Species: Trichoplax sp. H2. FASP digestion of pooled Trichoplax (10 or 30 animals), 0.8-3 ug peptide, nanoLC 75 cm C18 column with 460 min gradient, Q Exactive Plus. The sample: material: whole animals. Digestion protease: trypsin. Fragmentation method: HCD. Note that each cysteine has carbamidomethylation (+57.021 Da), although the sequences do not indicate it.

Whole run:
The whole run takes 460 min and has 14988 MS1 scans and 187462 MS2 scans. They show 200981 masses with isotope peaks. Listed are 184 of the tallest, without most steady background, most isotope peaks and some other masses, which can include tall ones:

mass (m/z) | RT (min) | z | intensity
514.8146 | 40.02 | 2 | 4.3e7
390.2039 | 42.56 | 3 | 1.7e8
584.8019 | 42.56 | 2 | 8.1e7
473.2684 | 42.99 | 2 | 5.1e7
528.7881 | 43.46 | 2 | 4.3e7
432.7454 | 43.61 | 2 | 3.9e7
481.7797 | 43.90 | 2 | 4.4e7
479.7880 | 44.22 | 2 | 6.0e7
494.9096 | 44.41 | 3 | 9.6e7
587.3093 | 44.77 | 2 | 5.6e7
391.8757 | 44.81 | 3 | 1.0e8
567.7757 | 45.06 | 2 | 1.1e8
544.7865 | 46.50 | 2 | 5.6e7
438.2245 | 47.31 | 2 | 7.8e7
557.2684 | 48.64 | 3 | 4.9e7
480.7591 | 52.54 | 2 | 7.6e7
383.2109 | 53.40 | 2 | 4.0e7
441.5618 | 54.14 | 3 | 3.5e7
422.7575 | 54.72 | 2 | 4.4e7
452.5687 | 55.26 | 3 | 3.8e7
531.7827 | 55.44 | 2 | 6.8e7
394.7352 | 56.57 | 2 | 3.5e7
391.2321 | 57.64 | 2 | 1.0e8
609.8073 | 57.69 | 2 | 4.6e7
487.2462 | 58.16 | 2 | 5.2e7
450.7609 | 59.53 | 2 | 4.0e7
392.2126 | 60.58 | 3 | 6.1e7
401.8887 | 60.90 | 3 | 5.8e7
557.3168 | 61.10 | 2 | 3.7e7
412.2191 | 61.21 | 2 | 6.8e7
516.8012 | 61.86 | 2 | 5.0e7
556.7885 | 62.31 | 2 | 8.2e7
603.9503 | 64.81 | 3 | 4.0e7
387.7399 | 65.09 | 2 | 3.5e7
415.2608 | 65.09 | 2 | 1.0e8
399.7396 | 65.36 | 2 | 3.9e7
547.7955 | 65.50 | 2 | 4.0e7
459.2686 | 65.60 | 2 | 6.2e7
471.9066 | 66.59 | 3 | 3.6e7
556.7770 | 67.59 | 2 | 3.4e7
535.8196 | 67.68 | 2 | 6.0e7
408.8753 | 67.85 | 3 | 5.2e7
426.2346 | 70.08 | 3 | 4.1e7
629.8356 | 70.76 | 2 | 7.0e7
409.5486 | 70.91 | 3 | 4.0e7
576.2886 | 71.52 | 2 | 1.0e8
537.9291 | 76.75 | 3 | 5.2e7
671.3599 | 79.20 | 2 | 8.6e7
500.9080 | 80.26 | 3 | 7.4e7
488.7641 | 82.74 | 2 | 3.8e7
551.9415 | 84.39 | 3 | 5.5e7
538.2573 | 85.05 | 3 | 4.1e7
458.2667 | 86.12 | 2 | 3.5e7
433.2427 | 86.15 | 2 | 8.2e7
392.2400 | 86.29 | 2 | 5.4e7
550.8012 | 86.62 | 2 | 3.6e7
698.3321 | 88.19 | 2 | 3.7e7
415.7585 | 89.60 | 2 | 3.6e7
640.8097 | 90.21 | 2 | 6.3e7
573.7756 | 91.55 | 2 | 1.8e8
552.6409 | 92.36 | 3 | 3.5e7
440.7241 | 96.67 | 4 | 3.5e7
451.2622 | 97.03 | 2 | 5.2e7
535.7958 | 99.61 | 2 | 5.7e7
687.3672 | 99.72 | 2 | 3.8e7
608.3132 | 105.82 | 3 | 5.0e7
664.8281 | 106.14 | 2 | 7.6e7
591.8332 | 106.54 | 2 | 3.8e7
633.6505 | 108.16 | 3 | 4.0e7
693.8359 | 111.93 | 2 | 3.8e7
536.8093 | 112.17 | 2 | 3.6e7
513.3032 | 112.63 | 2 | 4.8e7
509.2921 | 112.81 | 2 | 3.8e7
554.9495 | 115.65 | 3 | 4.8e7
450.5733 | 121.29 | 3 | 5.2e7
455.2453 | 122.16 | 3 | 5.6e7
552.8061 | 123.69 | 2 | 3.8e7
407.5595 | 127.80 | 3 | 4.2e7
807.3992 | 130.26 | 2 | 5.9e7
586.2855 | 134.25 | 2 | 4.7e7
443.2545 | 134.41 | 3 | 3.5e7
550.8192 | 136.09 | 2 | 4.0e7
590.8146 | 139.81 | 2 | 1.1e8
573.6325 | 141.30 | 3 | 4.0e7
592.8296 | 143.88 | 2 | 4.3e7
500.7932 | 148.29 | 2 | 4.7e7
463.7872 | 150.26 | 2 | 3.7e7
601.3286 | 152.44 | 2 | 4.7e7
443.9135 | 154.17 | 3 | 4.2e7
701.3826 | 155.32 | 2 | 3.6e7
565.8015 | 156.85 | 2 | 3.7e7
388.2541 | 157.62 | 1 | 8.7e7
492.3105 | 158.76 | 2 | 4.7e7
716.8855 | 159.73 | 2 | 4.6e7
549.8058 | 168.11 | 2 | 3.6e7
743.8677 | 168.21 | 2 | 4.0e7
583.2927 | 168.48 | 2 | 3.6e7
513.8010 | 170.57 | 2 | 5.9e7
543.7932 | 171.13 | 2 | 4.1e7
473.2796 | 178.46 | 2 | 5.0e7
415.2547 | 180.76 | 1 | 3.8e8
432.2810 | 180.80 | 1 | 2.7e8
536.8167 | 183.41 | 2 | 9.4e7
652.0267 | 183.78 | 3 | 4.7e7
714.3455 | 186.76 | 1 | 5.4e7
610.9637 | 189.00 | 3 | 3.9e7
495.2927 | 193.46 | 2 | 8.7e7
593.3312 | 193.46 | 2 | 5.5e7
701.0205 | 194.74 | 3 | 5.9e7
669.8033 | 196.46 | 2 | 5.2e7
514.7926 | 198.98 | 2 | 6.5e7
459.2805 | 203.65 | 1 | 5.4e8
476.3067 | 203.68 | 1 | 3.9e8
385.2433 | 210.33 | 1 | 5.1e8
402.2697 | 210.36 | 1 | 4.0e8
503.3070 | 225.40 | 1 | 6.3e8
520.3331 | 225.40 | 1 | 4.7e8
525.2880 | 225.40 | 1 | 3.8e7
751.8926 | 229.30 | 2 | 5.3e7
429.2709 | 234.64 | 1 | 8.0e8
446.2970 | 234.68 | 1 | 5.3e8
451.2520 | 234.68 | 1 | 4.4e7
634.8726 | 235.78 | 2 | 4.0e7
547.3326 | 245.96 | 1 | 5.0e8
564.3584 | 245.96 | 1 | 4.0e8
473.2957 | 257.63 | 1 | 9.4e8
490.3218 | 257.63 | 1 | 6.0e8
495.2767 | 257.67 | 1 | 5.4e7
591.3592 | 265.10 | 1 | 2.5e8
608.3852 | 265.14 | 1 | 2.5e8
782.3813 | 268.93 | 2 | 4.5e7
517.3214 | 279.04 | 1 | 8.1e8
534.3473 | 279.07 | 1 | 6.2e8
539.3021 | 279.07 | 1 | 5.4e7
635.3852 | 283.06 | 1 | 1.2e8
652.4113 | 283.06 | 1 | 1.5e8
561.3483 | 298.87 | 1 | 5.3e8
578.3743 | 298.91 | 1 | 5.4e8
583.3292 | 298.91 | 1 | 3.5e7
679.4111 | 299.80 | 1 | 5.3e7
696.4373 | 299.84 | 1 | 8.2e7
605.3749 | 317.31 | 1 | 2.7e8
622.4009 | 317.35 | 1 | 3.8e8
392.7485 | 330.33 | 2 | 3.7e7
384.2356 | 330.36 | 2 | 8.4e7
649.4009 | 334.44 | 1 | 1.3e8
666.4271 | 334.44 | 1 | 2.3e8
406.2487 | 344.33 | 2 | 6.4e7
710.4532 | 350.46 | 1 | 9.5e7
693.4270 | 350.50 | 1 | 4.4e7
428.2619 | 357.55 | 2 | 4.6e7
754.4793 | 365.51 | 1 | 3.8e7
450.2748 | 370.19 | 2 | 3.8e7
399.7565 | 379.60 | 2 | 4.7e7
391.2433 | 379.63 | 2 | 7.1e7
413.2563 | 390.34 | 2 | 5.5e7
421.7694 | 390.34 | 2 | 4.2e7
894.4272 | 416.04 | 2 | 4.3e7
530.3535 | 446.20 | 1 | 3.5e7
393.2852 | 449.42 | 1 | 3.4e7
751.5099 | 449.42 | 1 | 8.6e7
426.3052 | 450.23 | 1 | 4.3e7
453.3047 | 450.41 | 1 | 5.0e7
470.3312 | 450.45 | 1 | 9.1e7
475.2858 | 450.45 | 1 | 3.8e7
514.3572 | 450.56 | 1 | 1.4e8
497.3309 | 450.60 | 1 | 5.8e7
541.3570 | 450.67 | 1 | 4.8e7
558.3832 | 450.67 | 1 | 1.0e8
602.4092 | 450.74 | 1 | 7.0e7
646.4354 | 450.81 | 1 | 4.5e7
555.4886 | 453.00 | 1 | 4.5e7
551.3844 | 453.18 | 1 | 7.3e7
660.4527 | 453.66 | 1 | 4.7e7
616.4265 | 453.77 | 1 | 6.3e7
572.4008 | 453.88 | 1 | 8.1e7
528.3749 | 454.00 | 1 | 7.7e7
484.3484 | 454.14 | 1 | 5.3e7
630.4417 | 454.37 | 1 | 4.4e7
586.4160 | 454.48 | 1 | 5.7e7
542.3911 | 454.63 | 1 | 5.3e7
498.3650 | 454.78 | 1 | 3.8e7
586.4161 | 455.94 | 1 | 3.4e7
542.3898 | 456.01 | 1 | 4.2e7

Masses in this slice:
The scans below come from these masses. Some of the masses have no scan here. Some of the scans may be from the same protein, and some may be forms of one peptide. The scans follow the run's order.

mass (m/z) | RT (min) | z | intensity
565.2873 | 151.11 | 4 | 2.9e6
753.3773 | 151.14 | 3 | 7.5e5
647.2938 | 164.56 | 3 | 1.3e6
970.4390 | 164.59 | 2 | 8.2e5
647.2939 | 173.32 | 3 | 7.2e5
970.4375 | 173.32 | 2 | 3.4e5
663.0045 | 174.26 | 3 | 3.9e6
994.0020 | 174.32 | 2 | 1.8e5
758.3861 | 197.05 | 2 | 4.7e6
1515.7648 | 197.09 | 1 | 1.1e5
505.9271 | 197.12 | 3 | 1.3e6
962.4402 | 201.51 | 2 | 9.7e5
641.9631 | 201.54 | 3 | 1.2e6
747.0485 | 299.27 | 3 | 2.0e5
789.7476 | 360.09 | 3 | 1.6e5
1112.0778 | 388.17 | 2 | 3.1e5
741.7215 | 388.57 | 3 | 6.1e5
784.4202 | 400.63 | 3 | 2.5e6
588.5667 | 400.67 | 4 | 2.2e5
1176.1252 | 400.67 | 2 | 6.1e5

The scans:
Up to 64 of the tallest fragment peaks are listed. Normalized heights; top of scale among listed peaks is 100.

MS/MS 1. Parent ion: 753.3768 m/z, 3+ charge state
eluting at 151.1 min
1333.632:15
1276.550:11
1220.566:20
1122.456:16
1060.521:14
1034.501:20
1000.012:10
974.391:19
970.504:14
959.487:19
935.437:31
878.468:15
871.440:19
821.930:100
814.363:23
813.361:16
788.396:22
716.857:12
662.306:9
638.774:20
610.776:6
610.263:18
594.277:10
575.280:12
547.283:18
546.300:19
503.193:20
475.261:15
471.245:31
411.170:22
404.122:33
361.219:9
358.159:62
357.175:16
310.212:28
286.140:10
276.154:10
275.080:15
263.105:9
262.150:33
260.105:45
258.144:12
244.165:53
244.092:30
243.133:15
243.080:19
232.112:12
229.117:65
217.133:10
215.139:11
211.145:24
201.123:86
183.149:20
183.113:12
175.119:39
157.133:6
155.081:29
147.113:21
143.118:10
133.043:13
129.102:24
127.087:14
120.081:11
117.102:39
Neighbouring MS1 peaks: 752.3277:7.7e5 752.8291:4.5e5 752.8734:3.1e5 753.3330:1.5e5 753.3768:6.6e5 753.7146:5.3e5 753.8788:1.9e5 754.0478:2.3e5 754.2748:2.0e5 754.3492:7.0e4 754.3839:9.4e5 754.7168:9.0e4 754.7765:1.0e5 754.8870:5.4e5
Best match: VCNEIPIVLCGNKVDEKDR
Confidence in the match: 99%
Source protein: GTP-binding nuclear protein (TRIADDRAFT_50649, B3S4L7, Trichoplax adhaerens)
Assigned peaks:
mz,ion
821.93,y14++
260.11,b2
175.12,y1
404.12,int(CNE)
310.21,int(PIV)
1220.57,y10
503.19,b4
547.28,y4
357.18,int(NEI)
1333.63,y11
878.47,y15++
1060.52,y9
133.04,imm. C(cam)
716.86,y12++
232.11,a2
1000.01,y17++
662.31,y5
Probable second peptide in the scan: DIELVM[Oxidation]NQANVSR/2 at m/z 752.87, with b2 229.12, y2 262.15, b3 358.16, y3 361.22, b4 471.25, y4 475.26, y5 546.30, y7 788.40, y8 935.44, y9 1034.50

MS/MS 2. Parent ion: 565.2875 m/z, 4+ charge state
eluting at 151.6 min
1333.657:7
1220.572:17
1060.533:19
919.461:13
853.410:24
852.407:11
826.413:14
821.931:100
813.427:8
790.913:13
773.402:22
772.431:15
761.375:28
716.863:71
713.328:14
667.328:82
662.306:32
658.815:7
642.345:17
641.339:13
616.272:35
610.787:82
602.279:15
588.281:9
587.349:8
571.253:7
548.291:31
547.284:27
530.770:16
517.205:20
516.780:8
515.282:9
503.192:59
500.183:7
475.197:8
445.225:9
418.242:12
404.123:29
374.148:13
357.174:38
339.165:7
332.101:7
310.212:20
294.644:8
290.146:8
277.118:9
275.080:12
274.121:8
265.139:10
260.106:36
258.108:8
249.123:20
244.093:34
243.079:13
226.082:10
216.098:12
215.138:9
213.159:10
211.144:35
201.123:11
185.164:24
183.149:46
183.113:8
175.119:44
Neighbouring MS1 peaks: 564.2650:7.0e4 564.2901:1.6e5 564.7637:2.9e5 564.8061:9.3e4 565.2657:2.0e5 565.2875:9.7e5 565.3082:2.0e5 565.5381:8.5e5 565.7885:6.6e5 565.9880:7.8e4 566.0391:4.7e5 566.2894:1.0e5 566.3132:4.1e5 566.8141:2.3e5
The same neutral mass as scan 1, in a different charge state. Shared peaks include scan 1's y1, y4, y5, y9, y10, y11, y12++ and y14++.
Best match: VCNEIPIVLCGNKVDEKDR
Confidence in the match: 99%
Source protein: GTP-binding nuclear protein (TRIADDRAFT_50649, B3S4L7, Trichoplax adhaerens)
Assigned peaks:
mz,ion
821.93,y14++
610.79,y10++
667.33,y11++
716.86,y12++
503.19,b4
183.15,int(IP-CO)
175.12,y1
357.17,int(NEI)
260.11,b2
211.14,int(IP)
616.27,b5
244.09,int(NE)
662.31,y5
548.29,y14+++
404.12,int(CNE)
761.38,y6
547.28,y4
185.16,int(IV-CO)
773.40,y13++
310.21,int(PIV)
517.21,int(CNEI)
1060.53,y9
1220.57,y10
530.77,y9++
602.28,y10-NH3++
826.41,b7
713.33,b6
374.15,b3
418.24,y3
275.08,int(CN)
216.10,int(NE-CO)
213.16,int(IV)
226.08,int(NE-H2O)
265.14,y4-H2O++
588.28,a5
445.23,y11+++
813.43,y14-NH3++
475.20,a4
274.12,int(LC)
290.15,y2
1333.66,y11
658.82,y11-NH3++
332.10,int(CGN)
339.17,int(NEI-H2O)

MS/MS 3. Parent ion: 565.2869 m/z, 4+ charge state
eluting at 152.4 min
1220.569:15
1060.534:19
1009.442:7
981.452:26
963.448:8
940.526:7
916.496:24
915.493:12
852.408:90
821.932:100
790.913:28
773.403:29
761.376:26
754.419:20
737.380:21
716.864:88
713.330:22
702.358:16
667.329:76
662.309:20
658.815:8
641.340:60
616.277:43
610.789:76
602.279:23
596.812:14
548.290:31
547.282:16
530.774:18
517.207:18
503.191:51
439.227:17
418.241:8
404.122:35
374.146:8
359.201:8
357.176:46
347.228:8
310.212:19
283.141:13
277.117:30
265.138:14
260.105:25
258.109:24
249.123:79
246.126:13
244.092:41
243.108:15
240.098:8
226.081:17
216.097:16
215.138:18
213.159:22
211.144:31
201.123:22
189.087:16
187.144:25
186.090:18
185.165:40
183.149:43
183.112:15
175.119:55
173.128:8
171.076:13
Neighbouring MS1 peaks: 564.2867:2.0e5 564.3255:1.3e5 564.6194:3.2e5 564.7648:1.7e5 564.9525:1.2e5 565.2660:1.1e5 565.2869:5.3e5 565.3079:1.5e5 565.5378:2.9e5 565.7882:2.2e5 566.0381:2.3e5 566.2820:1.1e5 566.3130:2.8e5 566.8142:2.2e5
The same precursor as scan 2. Recurring here: that scan's y9++, y10, y10++, y11++, y12++, y13++, y14++ and y14+++.
Best match: VCNEIPIVLCGNKVDEKDR
Confidence in the match: 99%
Source protein: GTP-binding nuclear protein (TRIADDRAFT_50649, B3S4L7, Trichoplax adhaerens)
Assigned peaks:
mz,ion
821.93,y14++
716.86,y12++
610.79,y10++
667.33,y11++
175.12,y1
503.19,b4
357.18,int(NEI)
616.28,b5
183.15,int(IP-CO)
244.09,int(NE)
185.17,int(IV-CO)
404.12,int(CNE)
548.29,y14+++
211.14,int(IP)
773.40,y13++
761.38,y6
260.11,b2
602.28,y10-NH3++
713.33,b6
213.16,int(IV)
662.31,y5
310.21,int(PIV)
1060.53,y9
517.21,int(CNEI)
530.77,y9++
226.08,int(NE-H2O)
216.10,int(NE-CO)
547.28,y4
1220.57,y10
265.14,y4-H2O++
658.82,y11-NH3++
418.24,y3
374.15,b3

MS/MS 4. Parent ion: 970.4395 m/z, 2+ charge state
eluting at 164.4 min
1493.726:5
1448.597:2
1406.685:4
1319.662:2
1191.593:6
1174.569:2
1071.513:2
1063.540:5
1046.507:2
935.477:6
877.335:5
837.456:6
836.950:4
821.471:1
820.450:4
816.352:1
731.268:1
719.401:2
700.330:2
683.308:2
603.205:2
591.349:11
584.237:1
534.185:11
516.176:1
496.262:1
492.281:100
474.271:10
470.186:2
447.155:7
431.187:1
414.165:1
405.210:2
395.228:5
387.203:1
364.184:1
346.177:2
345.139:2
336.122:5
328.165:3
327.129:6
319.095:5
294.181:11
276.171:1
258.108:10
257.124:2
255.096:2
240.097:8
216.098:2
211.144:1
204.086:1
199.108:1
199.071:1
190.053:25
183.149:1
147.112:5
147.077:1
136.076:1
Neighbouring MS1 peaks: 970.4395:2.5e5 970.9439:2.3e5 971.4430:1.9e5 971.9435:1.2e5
Best match: [Acetyl]-M[Oxidation]EQSSQQQDTQVPTFK
Confidence in the match: 99%
Source protein: GTP-binding nuclear protein (TRIADDRAFT_50649, B3S4L7, Trichoplax adhaerens)
Assigned peaks:
mz,ion
492.28,y4
190.05,b1
534.19,b4
591.35,y5
294.18,y2
474.27,y4-H2O
258.11,int(EQ)
240.10,int(EQ-H2O)
447.16,b3
1191.59,y10
327.13,int(EQS-H2O)
935.48,y8
1063.54,y9
395.23,y3
877.34,b7
1493.73,y13
319.10,b2
147.11,y1
820.45,y7
1406.69,y12
328.17,int(PTF-H2O)
603.21,b5-H2O
719.40,y6
255.10,b2-CH4SO
345.14,int(EQS)
346.18,int(PTF)
1046.51,y9-NH3
470.19,b4-CH4SO
216.10,int(QS)
257.12,int(QQ)
1174.57,y10-NH3
1448.60,b12
1319.66,y11
731.27,b6-H2O
431.19,int(QSSQ)
516.18,b4-H2O
276.17,y2-H2O
199.11,int(PT)

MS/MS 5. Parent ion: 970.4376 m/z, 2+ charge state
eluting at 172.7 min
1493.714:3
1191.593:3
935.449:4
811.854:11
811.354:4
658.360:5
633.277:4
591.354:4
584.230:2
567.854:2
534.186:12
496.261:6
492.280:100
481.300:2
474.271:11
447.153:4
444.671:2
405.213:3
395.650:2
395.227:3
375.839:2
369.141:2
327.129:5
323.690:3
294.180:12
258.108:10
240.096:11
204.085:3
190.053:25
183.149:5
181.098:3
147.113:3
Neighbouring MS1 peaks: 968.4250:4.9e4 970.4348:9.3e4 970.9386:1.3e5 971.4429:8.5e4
Same precursor as scan 4, but 8 min later. The peaks in common include that scan's b4, y1, y2, y3, y4, y5, y10 and y13.
Best match: [Acetyl]-M[Oxidation]EQSSQQQDTQVPTFK
Confidence in the match: 99%
Source protein: GTP-binding nuclear protein (TRIADDRAFT_50649, B3S4L7, Trichoplax adhaerens)
Assigned peaks:
mz,ion
492.28,y4
190.05,b1
534.19,b4
294.18,y2
474.27,y4-H2O
240.10,int(EQ-H2O)
258.11,int(EQ)
591.35,y5
447.15,b3
1493.71,y13
1191.59,y10
147.11,y1
395.23,y3

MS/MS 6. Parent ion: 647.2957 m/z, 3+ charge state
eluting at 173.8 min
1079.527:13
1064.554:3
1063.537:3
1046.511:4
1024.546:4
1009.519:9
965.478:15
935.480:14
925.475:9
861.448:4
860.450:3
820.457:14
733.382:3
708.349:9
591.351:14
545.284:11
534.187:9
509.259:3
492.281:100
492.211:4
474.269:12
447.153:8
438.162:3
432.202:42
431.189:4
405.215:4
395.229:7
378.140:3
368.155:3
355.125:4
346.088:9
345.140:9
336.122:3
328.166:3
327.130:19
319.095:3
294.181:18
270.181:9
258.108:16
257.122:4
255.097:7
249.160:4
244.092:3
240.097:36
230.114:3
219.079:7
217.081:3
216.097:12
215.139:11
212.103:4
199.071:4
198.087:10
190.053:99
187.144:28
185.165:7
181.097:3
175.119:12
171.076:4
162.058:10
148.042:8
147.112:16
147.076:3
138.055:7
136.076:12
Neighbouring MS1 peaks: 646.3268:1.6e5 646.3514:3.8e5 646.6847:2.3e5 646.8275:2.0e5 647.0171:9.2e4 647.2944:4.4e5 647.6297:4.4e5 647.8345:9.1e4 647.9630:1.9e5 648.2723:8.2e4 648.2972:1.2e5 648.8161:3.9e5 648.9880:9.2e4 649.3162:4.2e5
Same neutral mass as scan 4, at another charge, but 9 min later. Recurring here: scan 4's y1, y2, y3, y4, y5, y7, y8 and y9.
Best match: [Acetyl]-M[Oxidation]EQSSQQQDTQVPTFK
Confidence in the match: 99%
Source protein: GTP-binding nuclear protein (TRIADDRAFT_50649, B3S4L7, Trichoplax adhaerens)
Assigned peaks:
mz,ion
492.28,y4
190.05,b1
240.10,int(EQ-H2O)
327.13,int(EQS-H2O)
294.18,y2
258.11,int(EQ)
147.11,y1
591.35,y5
820.46,y7
935.48,y8
216.10,int(QS)
474.27,y4-H2O
162.06,a1
198.09,int(QS-H2O)
345.14,int(EQS)
534.19,b4
447.15,b3
395.23,y3
255.10,b2-CH4SO
199.07,int(DT-H2O)
1046.51,y9-NH3
431.19,int(QSSQ)
212.10,int(TQ-H2O)
257.12,int(QQ)
319.10,b2
1063.54,y9
230.11,int(TQ)
244.09,int(QD)
217.08,int(DT)

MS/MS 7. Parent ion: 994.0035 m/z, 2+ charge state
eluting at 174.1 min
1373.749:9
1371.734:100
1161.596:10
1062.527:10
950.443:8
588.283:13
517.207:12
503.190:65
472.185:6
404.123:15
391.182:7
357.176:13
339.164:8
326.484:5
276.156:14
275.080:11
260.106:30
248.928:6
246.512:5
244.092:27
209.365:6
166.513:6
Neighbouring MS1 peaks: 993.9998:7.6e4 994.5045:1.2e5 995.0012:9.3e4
Compared with scan 1, this peptide measures about 271.12 Da lighter. Shared peaks include that scan's b2 and b4. Moved by the same mass: that scan's y5 to 391.18 (y3 here), y11 to 1062.53 (y9 here).
Best match: VCNEIPIVLCGNKVDEK
Confidence in the match: 90%
Source protein: GTP-binding nuclear protein (TRIADDRAFT_50649, B3S4L7, Trichoplax adhaerens)
Assigned peaks:
mz,ion
1371.73,y12
503.19,b4
260.11,b2
244.09,int(NE)
404.12,int(CNE)
276.16,y2
357.18,int(NEI)
517.21,int(CNEI)
275.08,int(CN)
1062.53,y9
1161.60,y10
391.18,y3

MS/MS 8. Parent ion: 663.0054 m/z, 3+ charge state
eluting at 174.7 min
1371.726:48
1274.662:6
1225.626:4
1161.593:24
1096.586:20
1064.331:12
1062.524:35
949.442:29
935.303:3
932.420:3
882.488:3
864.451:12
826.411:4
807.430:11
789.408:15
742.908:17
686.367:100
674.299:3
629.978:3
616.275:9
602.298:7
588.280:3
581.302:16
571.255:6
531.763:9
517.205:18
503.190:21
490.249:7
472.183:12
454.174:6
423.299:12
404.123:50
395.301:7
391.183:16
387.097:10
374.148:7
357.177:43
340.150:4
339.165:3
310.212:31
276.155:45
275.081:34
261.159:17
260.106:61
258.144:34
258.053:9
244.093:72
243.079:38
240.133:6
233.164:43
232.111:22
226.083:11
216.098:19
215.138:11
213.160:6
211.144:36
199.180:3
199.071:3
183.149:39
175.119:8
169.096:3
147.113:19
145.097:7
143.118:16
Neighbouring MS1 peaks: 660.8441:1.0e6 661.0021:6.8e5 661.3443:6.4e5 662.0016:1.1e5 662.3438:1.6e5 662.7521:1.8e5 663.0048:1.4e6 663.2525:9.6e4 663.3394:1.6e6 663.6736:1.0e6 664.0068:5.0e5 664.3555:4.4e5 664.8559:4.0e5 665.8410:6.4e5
Same neutral mass as scan 7, in a different charge state. Recurring here: that scan's b2, b4, y2, y3, y9, y10 and y12.
Best match: VCNEIPIVLCGNKVDEK
Confidence in the match: 99%
Source protein: GTP-binding nuclear protein (TRIADDRAFT_50649, B3S4L7, Trichoplax adhaerens)
Assigned peaks:
mz,ion
686.37,y12++
244.09,int(NE)
260.11,b2
404.12,int(CNE)
1371.73,y12
276.16,y2
357.18,int(NEI)
183.15,int(IP-CO)
211.14,int(IP)
1062.52,y9
258.14,y2-H2O
275.08,int(CN)
310.21,int(PIV)
949.44,y8
1161.59,y10
232.11,a2
503.19,b4
216.10,int(NE-CO)
147.11,y1
517.21,int(CNEI)
742.91,y13++
391.18,y3
581.30,y10++
789.41,y7
864.45,y15++
226.08,int(NE-H2O)
807.43,y14++
531.76,y9++
616.28,b5
490.25,y4
374.15,b3
213.16,int(IV)
826.41,b7
932.42,y8-NH3
629.98,y16+++
339.17,int(NEI-H2O)
588.28,a5

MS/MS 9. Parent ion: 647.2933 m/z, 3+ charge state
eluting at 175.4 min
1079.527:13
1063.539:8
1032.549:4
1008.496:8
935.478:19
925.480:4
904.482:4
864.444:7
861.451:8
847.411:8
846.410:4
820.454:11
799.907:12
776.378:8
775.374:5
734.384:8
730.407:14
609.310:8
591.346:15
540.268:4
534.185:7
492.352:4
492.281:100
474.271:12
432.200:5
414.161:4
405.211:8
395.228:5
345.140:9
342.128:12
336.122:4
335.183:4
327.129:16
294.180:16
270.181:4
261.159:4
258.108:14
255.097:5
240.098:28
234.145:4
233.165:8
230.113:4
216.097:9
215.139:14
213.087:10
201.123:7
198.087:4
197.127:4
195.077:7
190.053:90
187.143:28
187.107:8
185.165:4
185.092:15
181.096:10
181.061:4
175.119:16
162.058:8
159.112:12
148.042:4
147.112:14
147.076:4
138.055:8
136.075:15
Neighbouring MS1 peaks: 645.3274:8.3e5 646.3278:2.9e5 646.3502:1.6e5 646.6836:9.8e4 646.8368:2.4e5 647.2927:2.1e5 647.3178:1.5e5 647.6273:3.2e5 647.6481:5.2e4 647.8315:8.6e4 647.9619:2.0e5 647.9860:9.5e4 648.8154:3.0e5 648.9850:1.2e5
The same neutral mass as scan 5, at another charge, but 3 min later. Shared peaks include scan 5's b1, b4, y1, y2, y3, y4 and y5.
Best match: [Acetyl]-M[Oxidation]EQSSQQQDTQVPTFK
Confidence in the match: 99%
Source protein: GTP-binding nuclear protein (TRIADDRAFT_50649, B3S4L7, Trichoplax adhaerens)
Assigned peaks:
mz,ion
492.28,y4
190.05,b1
240.10,int(EQ-H2O)
935.48,y8
327.13,int(EQS-H2O)
294.18,y2
591.35,y5
258.11,int(EQ)
147.11,y1
474.27,y4-H2O
820.45,y7
216.10,int(QS)
345.14,int(EQS)
162.06,a1
1063.54,y9
534.19,b4
395.23,y3
255.10,b2-CH4SO
230.11,int(TQ)
197.13,int(VP)
198.09,int(QS-H2O)

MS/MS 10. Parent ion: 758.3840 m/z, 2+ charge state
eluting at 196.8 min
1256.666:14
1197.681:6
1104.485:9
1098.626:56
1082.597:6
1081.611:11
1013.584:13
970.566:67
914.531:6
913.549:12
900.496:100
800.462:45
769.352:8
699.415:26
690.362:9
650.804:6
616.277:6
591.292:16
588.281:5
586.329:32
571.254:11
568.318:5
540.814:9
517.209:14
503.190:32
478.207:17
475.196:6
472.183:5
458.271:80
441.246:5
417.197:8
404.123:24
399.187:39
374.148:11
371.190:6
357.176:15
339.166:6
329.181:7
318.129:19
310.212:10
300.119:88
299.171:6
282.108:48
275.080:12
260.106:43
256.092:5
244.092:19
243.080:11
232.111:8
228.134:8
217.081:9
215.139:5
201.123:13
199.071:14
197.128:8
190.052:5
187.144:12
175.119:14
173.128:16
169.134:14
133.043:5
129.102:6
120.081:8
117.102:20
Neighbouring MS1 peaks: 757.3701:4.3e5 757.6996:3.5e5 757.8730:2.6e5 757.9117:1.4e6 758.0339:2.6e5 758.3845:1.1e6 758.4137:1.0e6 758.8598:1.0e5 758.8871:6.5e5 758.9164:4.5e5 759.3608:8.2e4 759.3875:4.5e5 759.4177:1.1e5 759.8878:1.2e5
Relative to scan 7, this peptide measures about 471.24 Da lighter. The peaks in common include scan 7's b2 and b4. Moved by the same mass: that scan's y9 to 591.29 (y5 here), y10 to 690.36 (y6 here), y12 to 900.50 (y8 here).
Best match: VCNEIPIVLCGNK
Confidence in the match: 99%
Source protein: GTP-binding nuclear protein (TRIADDRAFT_50649, B3S4L7, Trichoplax adhaerens)
Assigned peaks:
mz,ion
900.50,y8
260.11,b2
503.19,b4
404.12,int(CNE)
478.21,y4
591.29,y5
357.18,int(NEI)
517.21,int(CNEI)
1256.67,y11
1013.58,y9
374.15,b3
310.21,int(PIV)
690.36,y6
232.11,a2
339.17,int(NEI-H2O)
475.20,a4
616.28,b5
129.10,y1-H2O
133.04,imm. C(cam)
588.28,a5
Probable second peptide in the scan: DTTVQGLTLQPSVR/2 at m/z 757.91, with y1 175.12, b2 217.08, b3 318.13, b4 417.20, y4 458.27, y5 586.33, y6 699.42, y7 800.46, y8 913.55, y9 970.57, y10 1098.63

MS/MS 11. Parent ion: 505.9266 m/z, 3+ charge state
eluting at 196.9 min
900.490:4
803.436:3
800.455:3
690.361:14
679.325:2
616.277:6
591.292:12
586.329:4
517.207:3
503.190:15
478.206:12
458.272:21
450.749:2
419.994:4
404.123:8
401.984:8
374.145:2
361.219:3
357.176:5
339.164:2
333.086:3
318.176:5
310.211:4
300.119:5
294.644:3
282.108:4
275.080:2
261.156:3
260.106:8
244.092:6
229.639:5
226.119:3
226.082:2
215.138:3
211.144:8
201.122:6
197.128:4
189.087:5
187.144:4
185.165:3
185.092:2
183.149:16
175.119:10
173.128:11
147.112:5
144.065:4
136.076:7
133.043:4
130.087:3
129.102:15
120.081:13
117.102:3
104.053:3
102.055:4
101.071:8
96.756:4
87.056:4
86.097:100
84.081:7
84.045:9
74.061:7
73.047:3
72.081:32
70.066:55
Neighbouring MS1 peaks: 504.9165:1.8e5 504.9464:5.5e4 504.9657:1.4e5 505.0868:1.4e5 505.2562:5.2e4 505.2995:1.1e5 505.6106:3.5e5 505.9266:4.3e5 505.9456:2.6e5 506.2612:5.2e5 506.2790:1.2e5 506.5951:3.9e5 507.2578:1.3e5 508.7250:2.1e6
The same neutral mass as scan 10, at another charge and at about the same time. The peaks in common include scan 10's b2, b3, b4, b5, y4, y5, y6 and y8.
Best match: VCNEIPIVLCGNK
Confidence in the match: 99%
Source protein: GTP-binding nuclear protein (TRIADDRAFT_50649, B3S4L7, Trichoplax adhaerens)
Assigned peaks:
mz,ion
86.10,imm. L/I
70.07,imm. P
72.08,imm. V
183.15,int(IP-CO)
129.10,y1-H2O
503.19,b4
690.36,y6
591.29,y5
478.21,y4
84.05,imm. E-H2O
260.11,b2
404.12,int(CNE)
211.14,int(IP)
84.08,imm. K-NH3
74.06,y1++
244.09,int(NE)
616.28,b5
147.11,y1
318.18,y3
357.18,int(NEI)
87.06,imm. N
310.21,int(PIV)
102.06,imm. E
900.49,y8
133.04,imm. C(cam)
130.09,y1-NH3
803.44,y7
261.16,y2
517.21,int(CNEI)
339.16,int(NEI-H2O)
374.15,b3
450.75,y8++
226.08,int(NE-H2O)
275.08,int(CN)
Probable second peptide in the scan: DTTVQGLTLQPSVR/3 at m/z 505.61, with y1 175.12, y3 361.22, y4 458.27, y5 586.33, y7 800.46

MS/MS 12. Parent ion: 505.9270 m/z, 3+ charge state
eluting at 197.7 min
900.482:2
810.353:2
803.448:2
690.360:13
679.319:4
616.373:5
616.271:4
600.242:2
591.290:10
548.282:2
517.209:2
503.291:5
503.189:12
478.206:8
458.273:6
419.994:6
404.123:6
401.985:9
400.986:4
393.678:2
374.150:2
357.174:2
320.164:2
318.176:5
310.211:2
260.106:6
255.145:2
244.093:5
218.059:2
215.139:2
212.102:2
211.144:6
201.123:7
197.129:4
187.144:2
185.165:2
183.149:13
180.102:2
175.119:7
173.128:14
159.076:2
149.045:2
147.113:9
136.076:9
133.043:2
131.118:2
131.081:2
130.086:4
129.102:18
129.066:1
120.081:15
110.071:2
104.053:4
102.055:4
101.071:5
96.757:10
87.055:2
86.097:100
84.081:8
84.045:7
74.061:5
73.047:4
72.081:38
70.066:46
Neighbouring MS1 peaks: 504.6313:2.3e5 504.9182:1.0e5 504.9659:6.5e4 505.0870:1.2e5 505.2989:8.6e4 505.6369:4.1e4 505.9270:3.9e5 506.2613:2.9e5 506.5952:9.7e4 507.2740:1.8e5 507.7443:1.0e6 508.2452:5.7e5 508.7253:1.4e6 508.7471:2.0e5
The same precursor as scan 11. Shared peaks include that scan's b5, y1, y1++, y3, y4, y5, y6 and y7.
Best match: VCNEIPIVLCGNK
Confidence in the match: 99%
Source protein: GTP-binding nuclear protein (TRIADDRAFT_50649, B3S4L7, Trichoplax adhaerens)
Assigned peaks:
mz,ion
86.10,imm. L/I
70.07,imm. P
72.08,imm. V
129.10,y1-H2O
183.15,int(IP-CO)
690.36,y6
503.19,b4
591.29,y5
147.11,y1
478.21,y4
84.08,imm. K-NH3
84.05,imm. E-H2O
260.11,b2
404.12,int(CNE)
211.14,int(IP)
318.18,y3
74.06,y1++
244.09,int(NE)
616.27,b5
130.09,y1-NH3
102.06,imm. E
87.06,imm. N
133.04,imm. C(cam)
310.21,int(PIV)
803.45,y7
517.21,int(CNEI)
357.17,int(NEI)
374.15,b3
218.06,int(CG)
131.08,y2++

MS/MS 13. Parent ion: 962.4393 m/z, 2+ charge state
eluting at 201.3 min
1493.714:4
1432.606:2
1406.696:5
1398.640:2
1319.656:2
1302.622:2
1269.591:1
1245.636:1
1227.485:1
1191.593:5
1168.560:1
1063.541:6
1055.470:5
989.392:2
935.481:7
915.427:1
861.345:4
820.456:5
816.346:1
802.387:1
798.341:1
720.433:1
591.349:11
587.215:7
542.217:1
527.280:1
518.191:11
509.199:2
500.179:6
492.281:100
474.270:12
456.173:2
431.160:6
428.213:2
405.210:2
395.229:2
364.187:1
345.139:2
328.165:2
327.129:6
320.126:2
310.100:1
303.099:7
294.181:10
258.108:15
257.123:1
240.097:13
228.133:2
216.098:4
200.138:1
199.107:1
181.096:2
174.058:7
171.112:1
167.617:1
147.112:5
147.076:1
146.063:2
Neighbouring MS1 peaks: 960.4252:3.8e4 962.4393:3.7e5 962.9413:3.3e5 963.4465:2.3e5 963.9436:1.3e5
Compared with scan 9, the neutral mass is about 15.99 Da lighter. The peaks in common include scan 9's y1, y2, y3, y4, y5, y7, y8 and y9. Shifted by that mass: that scan's b1 to 174.06, b4 to 518.19.
Best match: [Acetyl]-MEQSSQQQDTQVPTFK
Confidence in the match: 99%
Source protein: GTP-binding nuclear protein (TRIADDRAFT_50649, B3S4L7, Trichoplax adhaerens)
Assigned peaks:
mz,ion
492.28,y4
258.11,int(EQ)
240.10,int(EQ-H2O)
474.27,y4-H2O
518.19,b4
591.35,y5
294.18,y2
174.06,b1
303.10,b2
935.48,y8
587.22,b5-H2O
1063.54,y9
327.13,int(EQS-H2O)
431.16,b3
500.18,b4-H2O
1191.59,y10
147.11,y1
820.46,y7
1406.70,y12
1493.71,y13
216.10,int(QS)
861.35,b7
395.23,y3
146.06,a1
181.10,int(PT-H2O)
1319.66,y11
345.14,int(EQS)
228.13,int(QV)
989.39,b8
1432.61,b12
1302.62,y11-NH3
802.39,y14-H2O++
257.12,int(QQ)
199.11,int(PT)
171.11,int(PT-CO)
200.14,int(QV-CO)

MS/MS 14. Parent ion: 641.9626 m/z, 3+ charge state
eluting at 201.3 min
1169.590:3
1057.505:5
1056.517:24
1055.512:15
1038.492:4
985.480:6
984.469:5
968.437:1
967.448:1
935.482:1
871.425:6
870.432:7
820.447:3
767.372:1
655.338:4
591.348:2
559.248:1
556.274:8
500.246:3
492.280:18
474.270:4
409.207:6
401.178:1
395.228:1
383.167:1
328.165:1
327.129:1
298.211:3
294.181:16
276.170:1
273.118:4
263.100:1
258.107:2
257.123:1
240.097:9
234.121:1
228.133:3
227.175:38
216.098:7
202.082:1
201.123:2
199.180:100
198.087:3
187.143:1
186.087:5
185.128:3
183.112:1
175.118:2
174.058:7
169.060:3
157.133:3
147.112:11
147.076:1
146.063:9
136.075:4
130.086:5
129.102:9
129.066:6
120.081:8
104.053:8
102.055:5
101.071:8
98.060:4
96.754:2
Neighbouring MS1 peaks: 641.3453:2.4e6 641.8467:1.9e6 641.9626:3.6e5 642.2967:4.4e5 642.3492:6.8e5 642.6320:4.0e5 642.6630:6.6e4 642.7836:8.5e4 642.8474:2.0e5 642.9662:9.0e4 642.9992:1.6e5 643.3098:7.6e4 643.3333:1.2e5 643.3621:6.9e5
The same neutral mass as scan 13, at another charge and at about the same time. The peaks in common include scan 13's b1, y1, y2, y3, y4, y5, y7 and y8.
Best match: [Acetyl]-MEQSSQQQDTQVPTFK
Confidence in the match: 99%
Source protein: GTP-binding nuclear protein (TRIADDRAFT_50649, B3S4L7, Trichoplax adhaerens)
Assigned peaks:
mz,ion
492.28,y4
294.18,y2
147.11,y1
129.10,y1-H2O
146.06,a1
101.07,imm. Q
104.05,imm. M
120.08,imm. F
174.06,b1
102.06,imm. E
130.09,y1-NH3
474.27,y4-H2O
820.45,y7
591.35,y5
276.17,y2-H2O
935.48,y8
395.23,y3

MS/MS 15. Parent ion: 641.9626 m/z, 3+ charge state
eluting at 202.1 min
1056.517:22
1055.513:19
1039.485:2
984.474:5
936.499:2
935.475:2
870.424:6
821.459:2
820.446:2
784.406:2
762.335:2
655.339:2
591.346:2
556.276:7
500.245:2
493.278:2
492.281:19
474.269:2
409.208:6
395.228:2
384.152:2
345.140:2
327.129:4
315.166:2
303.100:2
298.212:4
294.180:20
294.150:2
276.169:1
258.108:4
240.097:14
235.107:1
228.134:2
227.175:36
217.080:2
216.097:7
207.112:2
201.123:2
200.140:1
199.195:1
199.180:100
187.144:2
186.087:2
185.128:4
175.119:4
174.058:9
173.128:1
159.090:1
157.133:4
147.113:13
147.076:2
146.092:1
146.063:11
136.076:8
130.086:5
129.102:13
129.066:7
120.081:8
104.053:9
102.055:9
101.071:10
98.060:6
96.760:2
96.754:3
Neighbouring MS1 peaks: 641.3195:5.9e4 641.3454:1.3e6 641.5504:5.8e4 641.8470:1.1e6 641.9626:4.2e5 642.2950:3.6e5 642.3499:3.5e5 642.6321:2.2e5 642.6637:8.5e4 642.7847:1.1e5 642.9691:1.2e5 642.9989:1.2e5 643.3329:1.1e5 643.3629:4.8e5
The same precursor as scan 14. The peaks in common include scan 14's b1, y1, y2, y3, y4, y5, y7 and y8.
Best match: [Acetyl]-MEQSSQQQDTQVPTFK
Confidence in the match: 99%
Source protein: GTP-binding nuclear protein (TRIADDRAFT_50649, B3S4L7, Trichoplax adhaerens)
Assigned peaks:
mz,ion
294.18,y2
492.28,y4
147.11,y1
129.10,y1-H2O
146.06,a1
101.07,imm. Q
104.05,imm. M
174.06,b1
102.06,imm. E
120.08,imm. F
130.09,y1-NH3
327.13,int(EQS-H2O)
591.35,y5
820.45,y7
303.10,b2
345.14,int(EQS)
474.27,y4-H2O
935.48,y8
395.23,y3
276.17,y2-H2O

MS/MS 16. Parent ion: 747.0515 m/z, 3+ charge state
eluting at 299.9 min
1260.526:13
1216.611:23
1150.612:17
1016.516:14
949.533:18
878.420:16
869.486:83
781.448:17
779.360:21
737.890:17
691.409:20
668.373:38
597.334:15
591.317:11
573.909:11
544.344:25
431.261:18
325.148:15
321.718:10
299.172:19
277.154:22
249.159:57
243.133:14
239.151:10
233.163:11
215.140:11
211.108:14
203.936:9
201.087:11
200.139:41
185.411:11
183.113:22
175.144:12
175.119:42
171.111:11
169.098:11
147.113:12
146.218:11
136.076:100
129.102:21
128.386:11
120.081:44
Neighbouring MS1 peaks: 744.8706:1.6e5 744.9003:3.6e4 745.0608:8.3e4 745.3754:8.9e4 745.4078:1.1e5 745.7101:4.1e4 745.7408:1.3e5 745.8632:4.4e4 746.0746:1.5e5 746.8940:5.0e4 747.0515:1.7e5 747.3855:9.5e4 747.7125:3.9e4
Best match: LTGDPNLDFVAM[Oxidation]PALAPPEVR
Confidence in the match: 90%
Source protein: GTP-binding nuclear protein (TRIADDRAFT_50649, B3S4L7, Trichoplax adhaerens)
Assigned peaks:
mz,ion
120.08,imm. F
175.12,y1
668.37,y6
299.17,y5++
949.53,y9
781.45,y7
597.33,y5
215.14,b2

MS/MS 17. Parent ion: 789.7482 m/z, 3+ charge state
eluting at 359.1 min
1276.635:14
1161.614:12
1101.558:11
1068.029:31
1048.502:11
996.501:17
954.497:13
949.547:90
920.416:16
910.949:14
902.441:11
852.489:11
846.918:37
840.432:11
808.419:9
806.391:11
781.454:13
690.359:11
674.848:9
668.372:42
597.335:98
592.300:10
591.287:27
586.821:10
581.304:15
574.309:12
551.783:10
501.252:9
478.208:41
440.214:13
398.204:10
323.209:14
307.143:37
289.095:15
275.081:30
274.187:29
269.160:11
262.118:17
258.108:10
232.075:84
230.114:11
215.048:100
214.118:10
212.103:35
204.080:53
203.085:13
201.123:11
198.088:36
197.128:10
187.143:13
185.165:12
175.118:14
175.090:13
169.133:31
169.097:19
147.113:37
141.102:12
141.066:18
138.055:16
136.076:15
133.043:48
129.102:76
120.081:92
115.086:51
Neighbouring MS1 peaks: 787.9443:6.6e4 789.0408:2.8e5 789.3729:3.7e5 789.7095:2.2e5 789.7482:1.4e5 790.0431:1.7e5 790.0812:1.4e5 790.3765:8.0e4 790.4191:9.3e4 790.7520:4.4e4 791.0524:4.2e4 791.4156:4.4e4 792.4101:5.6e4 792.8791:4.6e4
Relative to scan 16, the neutral mass is about 128.09 Da heavier. Shared peaks include scan 16's y1, y5, y6, y7 and y9.
Best match: KLTGDPNLDFVAM[Oxidation]PALAPPEVR
Confidence in the match: 90%
Source protein: GTP-binding nuclear protein (TRIADDRAFT_50649, B3S4L7, Trichoplax adhaerens)
Assigned peaks:
mz,ion
597.34,y5
120.08,imm. F
949.55,y9
668.37,y6
274.19,y2
175.12,y1
781.45,y7
440.21,int(DPNL)
954.50,b9
1101.56,b10
852.49,y8
592.30,b11-NH3++
Probable second peptide in the scan: ACGGSIQTSVQDLKDDVLGNCK/3 at m/z 789.04, with y1 147.11, b2 232.08, b3 289.10, y2 307.14, y4 478.21, y5 591.29, y6 690.36, y8 920.42, y9 1048.50

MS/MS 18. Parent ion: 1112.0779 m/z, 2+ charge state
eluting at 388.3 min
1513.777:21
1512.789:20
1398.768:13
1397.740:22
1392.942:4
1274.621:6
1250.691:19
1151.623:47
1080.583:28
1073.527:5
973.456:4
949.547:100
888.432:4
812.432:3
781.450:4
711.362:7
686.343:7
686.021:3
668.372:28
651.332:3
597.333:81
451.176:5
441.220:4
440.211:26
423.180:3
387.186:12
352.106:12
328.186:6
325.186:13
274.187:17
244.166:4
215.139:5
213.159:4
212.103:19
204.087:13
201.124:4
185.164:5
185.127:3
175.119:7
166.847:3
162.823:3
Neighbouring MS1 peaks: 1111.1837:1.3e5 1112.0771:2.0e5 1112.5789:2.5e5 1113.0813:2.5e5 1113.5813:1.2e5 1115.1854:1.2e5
Against scan 16, this peptide measures about 15.99 Da lighter. Shared peaks include that scan's b2, y1, y5, y6, y7 and y9.
Best match: LTGDPNLDFVAMPALAPPEVR
Confidence in the match: 99%
Source protein: GTP-binding nuclear protein (TRIADDRAFT_50649, B3S4L7, Trichoplax adhaerens)
Assigned peaks:
mz,ion
949.55,y9
597.33,y5
1151.62,y11
1080.58,y10
668.37,y6
440.21,int(DPNL)
1397.74,y13
1512.79,y14
212.10,int(PN)
1250.69,y12
274.19,y2
325.19,int(PNL)
387.19,b4
711.36,b7
175.12,y1
1274.62,b12
215.14,b2
973.46,b9
244.17,a3
781.45,y7
185.13,int(AL)

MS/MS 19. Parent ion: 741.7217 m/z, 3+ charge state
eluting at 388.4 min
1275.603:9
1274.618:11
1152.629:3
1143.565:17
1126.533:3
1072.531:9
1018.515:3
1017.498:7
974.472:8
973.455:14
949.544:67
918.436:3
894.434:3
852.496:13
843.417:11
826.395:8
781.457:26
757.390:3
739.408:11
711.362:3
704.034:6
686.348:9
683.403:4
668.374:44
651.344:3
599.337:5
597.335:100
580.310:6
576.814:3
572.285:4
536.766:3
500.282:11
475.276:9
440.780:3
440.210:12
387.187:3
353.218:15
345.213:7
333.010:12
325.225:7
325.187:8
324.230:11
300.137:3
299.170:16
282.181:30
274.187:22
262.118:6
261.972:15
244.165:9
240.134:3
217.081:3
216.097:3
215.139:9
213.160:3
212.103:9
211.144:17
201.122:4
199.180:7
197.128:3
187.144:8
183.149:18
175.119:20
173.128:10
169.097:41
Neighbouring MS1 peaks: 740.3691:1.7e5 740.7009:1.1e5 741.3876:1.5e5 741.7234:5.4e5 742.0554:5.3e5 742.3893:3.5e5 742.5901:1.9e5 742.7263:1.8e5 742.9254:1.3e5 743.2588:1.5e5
Same neutral mass as scan 18, in a different charge state and at about the same time. Recurring here: that scan's b9, b12, y1, y2, y5, y6, y7 and y9.
Best match: LTGDPNLDFVAMPALAPPEVR
Confidence in the match: 99%
Source protein: GTP-binding nuclear protein (TRIADDRAFT_50649, B3S4L7, Trichoplax adhaerens)
Assigned peaks:
mz,ion
597.34,y5
949.54,y9
668.37,y6
169.10,int(PA)
282.18,int(PAL)
781.46,y7
274.19,y2
175.12,y1
1143.57,b11
299.17,y5++
353.22,int(PALA)
973.46,b9
852.50,y8
440.21,int(DPNL)
1274.62,b12
500.28,y4
475.28,y9++
215.14,b2
686.35,int(PNLDFV)
1072.53,b10
244.17,a3
212.10,int(PN)
826.40,b8
187.14,a2
325.19,int(PNL)
580.31,y5-NH3
387.19,b4
300.14,int(AMP)
197.13,b2-H2O
651.34,y6-NH3
711.36,b7
1126.53,b11-NH3

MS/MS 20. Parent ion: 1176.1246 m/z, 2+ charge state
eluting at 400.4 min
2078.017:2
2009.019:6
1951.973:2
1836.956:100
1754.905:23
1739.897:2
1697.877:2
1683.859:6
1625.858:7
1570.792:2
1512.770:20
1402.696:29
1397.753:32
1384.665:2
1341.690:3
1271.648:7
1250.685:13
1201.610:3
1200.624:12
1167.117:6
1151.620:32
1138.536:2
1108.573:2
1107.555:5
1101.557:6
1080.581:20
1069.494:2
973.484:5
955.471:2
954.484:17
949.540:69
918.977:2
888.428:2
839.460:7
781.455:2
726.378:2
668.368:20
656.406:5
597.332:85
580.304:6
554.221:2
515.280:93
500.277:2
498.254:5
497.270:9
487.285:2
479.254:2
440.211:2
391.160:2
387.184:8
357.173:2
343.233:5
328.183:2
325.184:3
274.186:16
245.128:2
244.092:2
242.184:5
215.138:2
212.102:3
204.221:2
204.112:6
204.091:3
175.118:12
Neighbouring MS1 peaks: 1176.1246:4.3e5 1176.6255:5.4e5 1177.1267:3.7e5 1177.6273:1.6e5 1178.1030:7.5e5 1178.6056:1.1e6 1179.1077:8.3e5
Relative to scan 17, the neutral mass is about 15.99 Da lighter. Shared peaks include scan 17's b9, b10, y1, y2, y5, y6, y7 and y9.
Best match: KLTGDPNLDFVAMPALAPPEVR
Confidence in the match: 99%
Source protein: GTP-binding nuclear protein (TRIADDRAFT_50649, B3S4L7, Trichoplax adhaerens)
Assigned peaks:
mz,ion
1836.96,y17
515.28,b5
597.33,y5
949.54,y9
1151.62,y11
1397.75,y13
1402.70,b13
1754.91,b17
1512.77,y14
1080.58,y10
668.37,y6
954.48,b9
274.19,y2
1250.69,y12
1200.62,b11
175.12,y1
497.27,b5-H2O
387.18,int(LTGD)
839.46,b8
1625.86,y15
1271.65,b12
580.30,y5-NH3
1101.56,b10
1167.12,parent-H2O++
1683.86,b16
2009.02,y19
343.23,b3
242.18,b2
498.25,b5-NH3
325.18,int(PNL)
212.10,int(PN)
487.29,a5
440.21,int(DPNL)
781.46,y7
918.98,y17++
500.28,y4
1570.79,b15
1951.97,y18
726.38,b7
1384.67,b13-H2O
1739.90,y16
215.14,int(LT)

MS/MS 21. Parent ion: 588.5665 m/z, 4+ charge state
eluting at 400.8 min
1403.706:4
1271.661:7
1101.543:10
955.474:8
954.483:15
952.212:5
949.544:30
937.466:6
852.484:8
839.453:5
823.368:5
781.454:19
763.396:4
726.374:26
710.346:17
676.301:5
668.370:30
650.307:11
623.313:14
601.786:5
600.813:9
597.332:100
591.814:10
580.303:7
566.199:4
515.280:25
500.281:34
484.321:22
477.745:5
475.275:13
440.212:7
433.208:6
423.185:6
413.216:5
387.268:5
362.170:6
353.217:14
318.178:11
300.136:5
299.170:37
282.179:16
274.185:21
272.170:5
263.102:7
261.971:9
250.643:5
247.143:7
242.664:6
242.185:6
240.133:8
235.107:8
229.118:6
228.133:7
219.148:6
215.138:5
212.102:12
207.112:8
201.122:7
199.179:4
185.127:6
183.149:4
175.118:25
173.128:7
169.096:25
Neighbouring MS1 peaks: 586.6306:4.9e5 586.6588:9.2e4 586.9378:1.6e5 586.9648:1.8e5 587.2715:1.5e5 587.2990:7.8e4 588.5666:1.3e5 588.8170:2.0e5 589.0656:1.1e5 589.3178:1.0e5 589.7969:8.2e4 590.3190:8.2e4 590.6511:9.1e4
The same neutral mass as scan 20, in a different charge state and at about the same time. Shared peaks include scan 20's b12, y1, y2, y4, y5, y6, y7 and y9.
Best match: KLTGDPNLDFVAMPALAPPEVR
Confidence in the match: 99%
Source protein: GTP-binding nuclear protein (TRIADDRAFT_50649, B3S4L7, Trichoplax adhaerens)
Assigned peaks:
mz,ion
597.33,y5
299.17,y5++
500.28,y4
949.54,y9
668.37,y6
726.37,b7
169.10,int(PA)
515.28,b5
175.12,y1
274.19,y2
781.45,y7
282.18,int(PAL)
954.48,b9
353.22,int(PALA)
475.28,y9++
212.10,int(PN)
318.18,int(FVA)
1101.54,b10
591.81,b11-H2O++
600.81,b11++
852.48,y8
235.11,int(DF-CO)
580.30,y5-NH3
263.10,int(DF)
440.21,int(DPNL)
247.14,int(FV)
201.12,int(LD-CO)
228.13,int(NL)
1271.66,b12
219.15,int(FV-CO)
433.21,int(DFVA)
185.13,int(AL)
937.47,b9-NH3
229.12,int(LD)
362.17,int(DFV)
242.19,b2
300.14,int(AMP)
215.14,int(LT)
250.64,y4++
839.45,b8
477.75,b9++

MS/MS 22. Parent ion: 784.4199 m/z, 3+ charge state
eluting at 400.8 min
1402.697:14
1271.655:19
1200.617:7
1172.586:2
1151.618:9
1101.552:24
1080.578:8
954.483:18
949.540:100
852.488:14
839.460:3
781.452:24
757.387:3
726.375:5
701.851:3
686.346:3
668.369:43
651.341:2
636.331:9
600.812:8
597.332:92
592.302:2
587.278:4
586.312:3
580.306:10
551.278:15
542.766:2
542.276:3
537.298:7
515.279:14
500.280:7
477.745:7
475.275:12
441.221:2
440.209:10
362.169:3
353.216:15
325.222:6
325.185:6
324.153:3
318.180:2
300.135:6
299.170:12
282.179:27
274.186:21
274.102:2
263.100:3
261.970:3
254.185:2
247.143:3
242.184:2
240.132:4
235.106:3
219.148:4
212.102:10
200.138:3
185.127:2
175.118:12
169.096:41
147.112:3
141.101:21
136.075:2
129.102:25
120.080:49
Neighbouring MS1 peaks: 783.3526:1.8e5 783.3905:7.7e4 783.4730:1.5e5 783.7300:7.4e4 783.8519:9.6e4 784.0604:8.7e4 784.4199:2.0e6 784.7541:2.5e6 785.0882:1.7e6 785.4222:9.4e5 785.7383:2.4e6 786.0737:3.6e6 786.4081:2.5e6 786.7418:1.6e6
Same neutral mass as scan 21, in a different charge state and at about the same time. Recurring here: that scan's y4, y5, y5++, y6, y7, y8, y9 and y9++.
Best match: KLTGDPNLDFVAMPALAPPEVR
Confidence in the match: 99%
Source protein: GTP-binding nuclear protein (TRIADDRAFT_50649, B3S4L7, Trichoplax adhaerens)
Assigned peaks:
mz,ion
949.54,y9
597.33,y5
120.08,imm. F
668.37,y6
169.10,int(PA)
282.18,int(PAL)
781.45,y7
1101.55,b10
274.19,y2
141.10,int(PA-CO)
1271.66,b12
954.48,b9
353.22,int(PALA)
551.28,b10++
852.49,y8
515.28,b5
1402.70,b13
475.28,y9++
299.17,y5++
175.12,y1
212.10,int(PN)
580.31,y5-NH3
440.21,int(DPNL)
636.33,b12++
1151.62,y11
1080.58,y10
600.81,b11++
1200.62,b11
500.28,y4
477.75,b9++
325.22,b3-H2O
325.19,int(PNL)
300.14,int(AMP)
726.38,b7
219.15,int(FV-CO)
587.28,int(PNLDF)
686.35,int(PNLDFV)
839.46,b8
263.10,int(DF)
324.15,int(PPE)
362.17,int(DFV)
235.11,int(DF-CO)
701.85,b13++
247.14,int(FV)
542.28,b10-H2O++
318.18,int(FVA)
651.34,y6-NH3
185.13,int(AL)
542.77,b10-NH3++
242.18,b2
592.30,b11-NH3++
274.10,int(TGD)

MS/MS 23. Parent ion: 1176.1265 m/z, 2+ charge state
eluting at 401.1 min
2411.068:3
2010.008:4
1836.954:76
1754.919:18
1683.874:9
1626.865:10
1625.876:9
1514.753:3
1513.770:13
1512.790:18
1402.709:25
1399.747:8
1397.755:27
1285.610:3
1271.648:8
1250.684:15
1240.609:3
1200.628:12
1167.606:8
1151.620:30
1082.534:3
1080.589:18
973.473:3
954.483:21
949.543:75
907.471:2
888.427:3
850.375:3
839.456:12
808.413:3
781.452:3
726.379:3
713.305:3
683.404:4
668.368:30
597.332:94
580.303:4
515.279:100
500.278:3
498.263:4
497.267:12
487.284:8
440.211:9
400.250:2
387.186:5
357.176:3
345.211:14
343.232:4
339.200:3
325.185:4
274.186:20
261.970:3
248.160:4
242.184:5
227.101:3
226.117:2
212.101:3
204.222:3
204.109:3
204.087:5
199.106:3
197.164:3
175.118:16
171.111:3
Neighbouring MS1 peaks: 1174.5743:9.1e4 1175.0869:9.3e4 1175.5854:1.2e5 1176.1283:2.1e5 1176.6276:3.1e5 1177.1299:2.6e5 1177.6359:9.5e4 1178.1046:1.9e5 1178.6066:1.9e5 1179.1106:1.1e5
The same neutral mass as scan 22, at another charge and at about the same time. Shared peaks include scan 22's y2, y4, y5, y6, y7, y9, y10 and y11.
Best match: KLTGDPNLDFVAMPALAPPEVR
Confidence in the match: 99%
Source protein: GTP-binding nuclear protein (TRIADDRAFT_50649, B3S4L7, Trichoplax adhaerens)
Assigned peaks:
mz,ion
515.28,b5
597.33,y5
1836.95,y17
949.54,y9
1151.62,y11
668.37,y6
1397.76,y13
1402.71,b13
954.48,b9
274.19,y2
1754.92,b17
1512.79,y14
1080.59,y10
175.12,y1
1250.68,y12
1200.63,b11
839.46,b8
497.27,b5-H2O
1683.87,b16
440.21,int(DPNL)
1625.88,y15
1271.65,b12
487.28,a5
1167.61,parent-NH3++
387.19,int(LTGD)
242.18,b2
343.23,b3
580.30,y5-NH3
325.19,int(PNL)
212.10,int(PN)
500.28,y4
227.10,int(PE)
726.38,b7
199.11,int(PE-CO)
781.45,y7
171.11,int(VA)
400.25,b4

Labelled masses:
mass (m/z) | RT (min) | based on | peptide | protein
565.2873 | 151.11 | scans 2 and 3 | VCNEIPIVLCGNKVDEKDR | GTP-binding nuclear protein (B3S4L7)
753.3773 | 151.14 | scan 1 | VCNEIPIVLCGNKVDEKDR | GTP-binding nuclear protein (B3S4L7)
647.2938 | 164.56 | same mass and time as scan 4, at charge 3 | [Acetyl]-M[Oxidation]EQSSQQQDTQVPTFK | GTP-binding nuclear protein (B3S4L7)
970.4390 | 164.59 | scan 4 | [Acetyl]-M[Oxidation]EQSSQQQDTQVPTFK | GTP-binding nuclear protein (B3S4L7)
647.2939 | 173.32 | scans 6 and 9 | [Acetyl]-M[Oxidation]EQSSQQQDTQVPTFK | GTP-binding nuclear protein (B3S4L7)
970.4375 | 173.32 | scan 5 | [Acetyl]-M[Oxidation]EQSSQQQDTQVPTFK | GTP-binding nuclear protein (B3S4L7)
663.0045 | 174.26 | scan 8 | VCNEIPIVLCGNKVDEK | GTP-binding nuclear protein (B3S4L7)
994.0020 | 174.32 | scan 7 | VCNEIPIVLCGNKVDEK | GTP-binding nuclear protein (B3S4L7)
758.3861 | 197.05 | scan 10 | VCNEIPIVLCGNK | GTP-binding nuclear protein (B3S4L7)
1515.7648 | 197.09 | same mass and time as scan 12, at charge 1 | VCNEIPIVLCGNK | GTP-binding nuclear protein (B3S4L7)
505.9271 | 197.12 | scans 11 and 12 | VCNEIPIVLCGNK | GTP-binding nuclear protein (B3S4L7)
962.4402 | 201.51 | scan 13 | [Acetyl]-MEQSSQQQDTQVPTFK | GTP-binding nuclear protein (B3S4L7)
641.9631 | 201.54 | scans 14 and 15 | [Acetyl]-MEQSSQQQDTQVPTFK | GTP-binding nuclear protein (B3S4L7)
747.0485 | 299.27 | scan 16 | LTGDPNLDFVAM[Oxidation]PALAPPEVR | GTP-binding nuclear protein (B3S4L7)
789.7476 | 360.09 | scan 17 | KLTGDPNLDFVAM[Oxidation]PALAPPEVR | GTP-binding nuclear protein (B3S4L7)
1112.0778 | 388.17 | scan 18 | LTGDPNLDFVAMPALAPPEVR | GTP-binding nuclear protein (B3S4L7)
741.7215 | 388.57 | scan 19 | LTGDPNLDFVAMPALAPPEVR | GTP-binding nuclear protein (B3S4L7)
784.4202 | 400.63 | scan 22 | KLTGDPNLDFVAMPALAPPEVR | GTP-binding nuclear protein (B3S4L7)
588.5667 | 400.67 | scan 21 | KLTGDPNLDFVAMPALAPPEVR | GTP-binding nuclear protein (B3S4L7)
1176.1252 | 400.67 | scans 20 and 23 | KLTGDPNLDFVAMPALAPPEVR | GTP-binding nuclear protein (B3S4L7)

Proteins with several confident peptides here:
- Scans 1, 2, 3, 4, 5, 6, 7, 8, 9, 10, 11, 12, 13, 14, 15, 16, 17, 18, 19, 20, 21, 22 and 23: 6 peptides of GTP-binding nuclear protein (TRIADDRAFT_50649, B3S4L7, Trichoplax adhaerens). These scans cover residues 1-16, 115-133 and 171-192 of its 220 residues.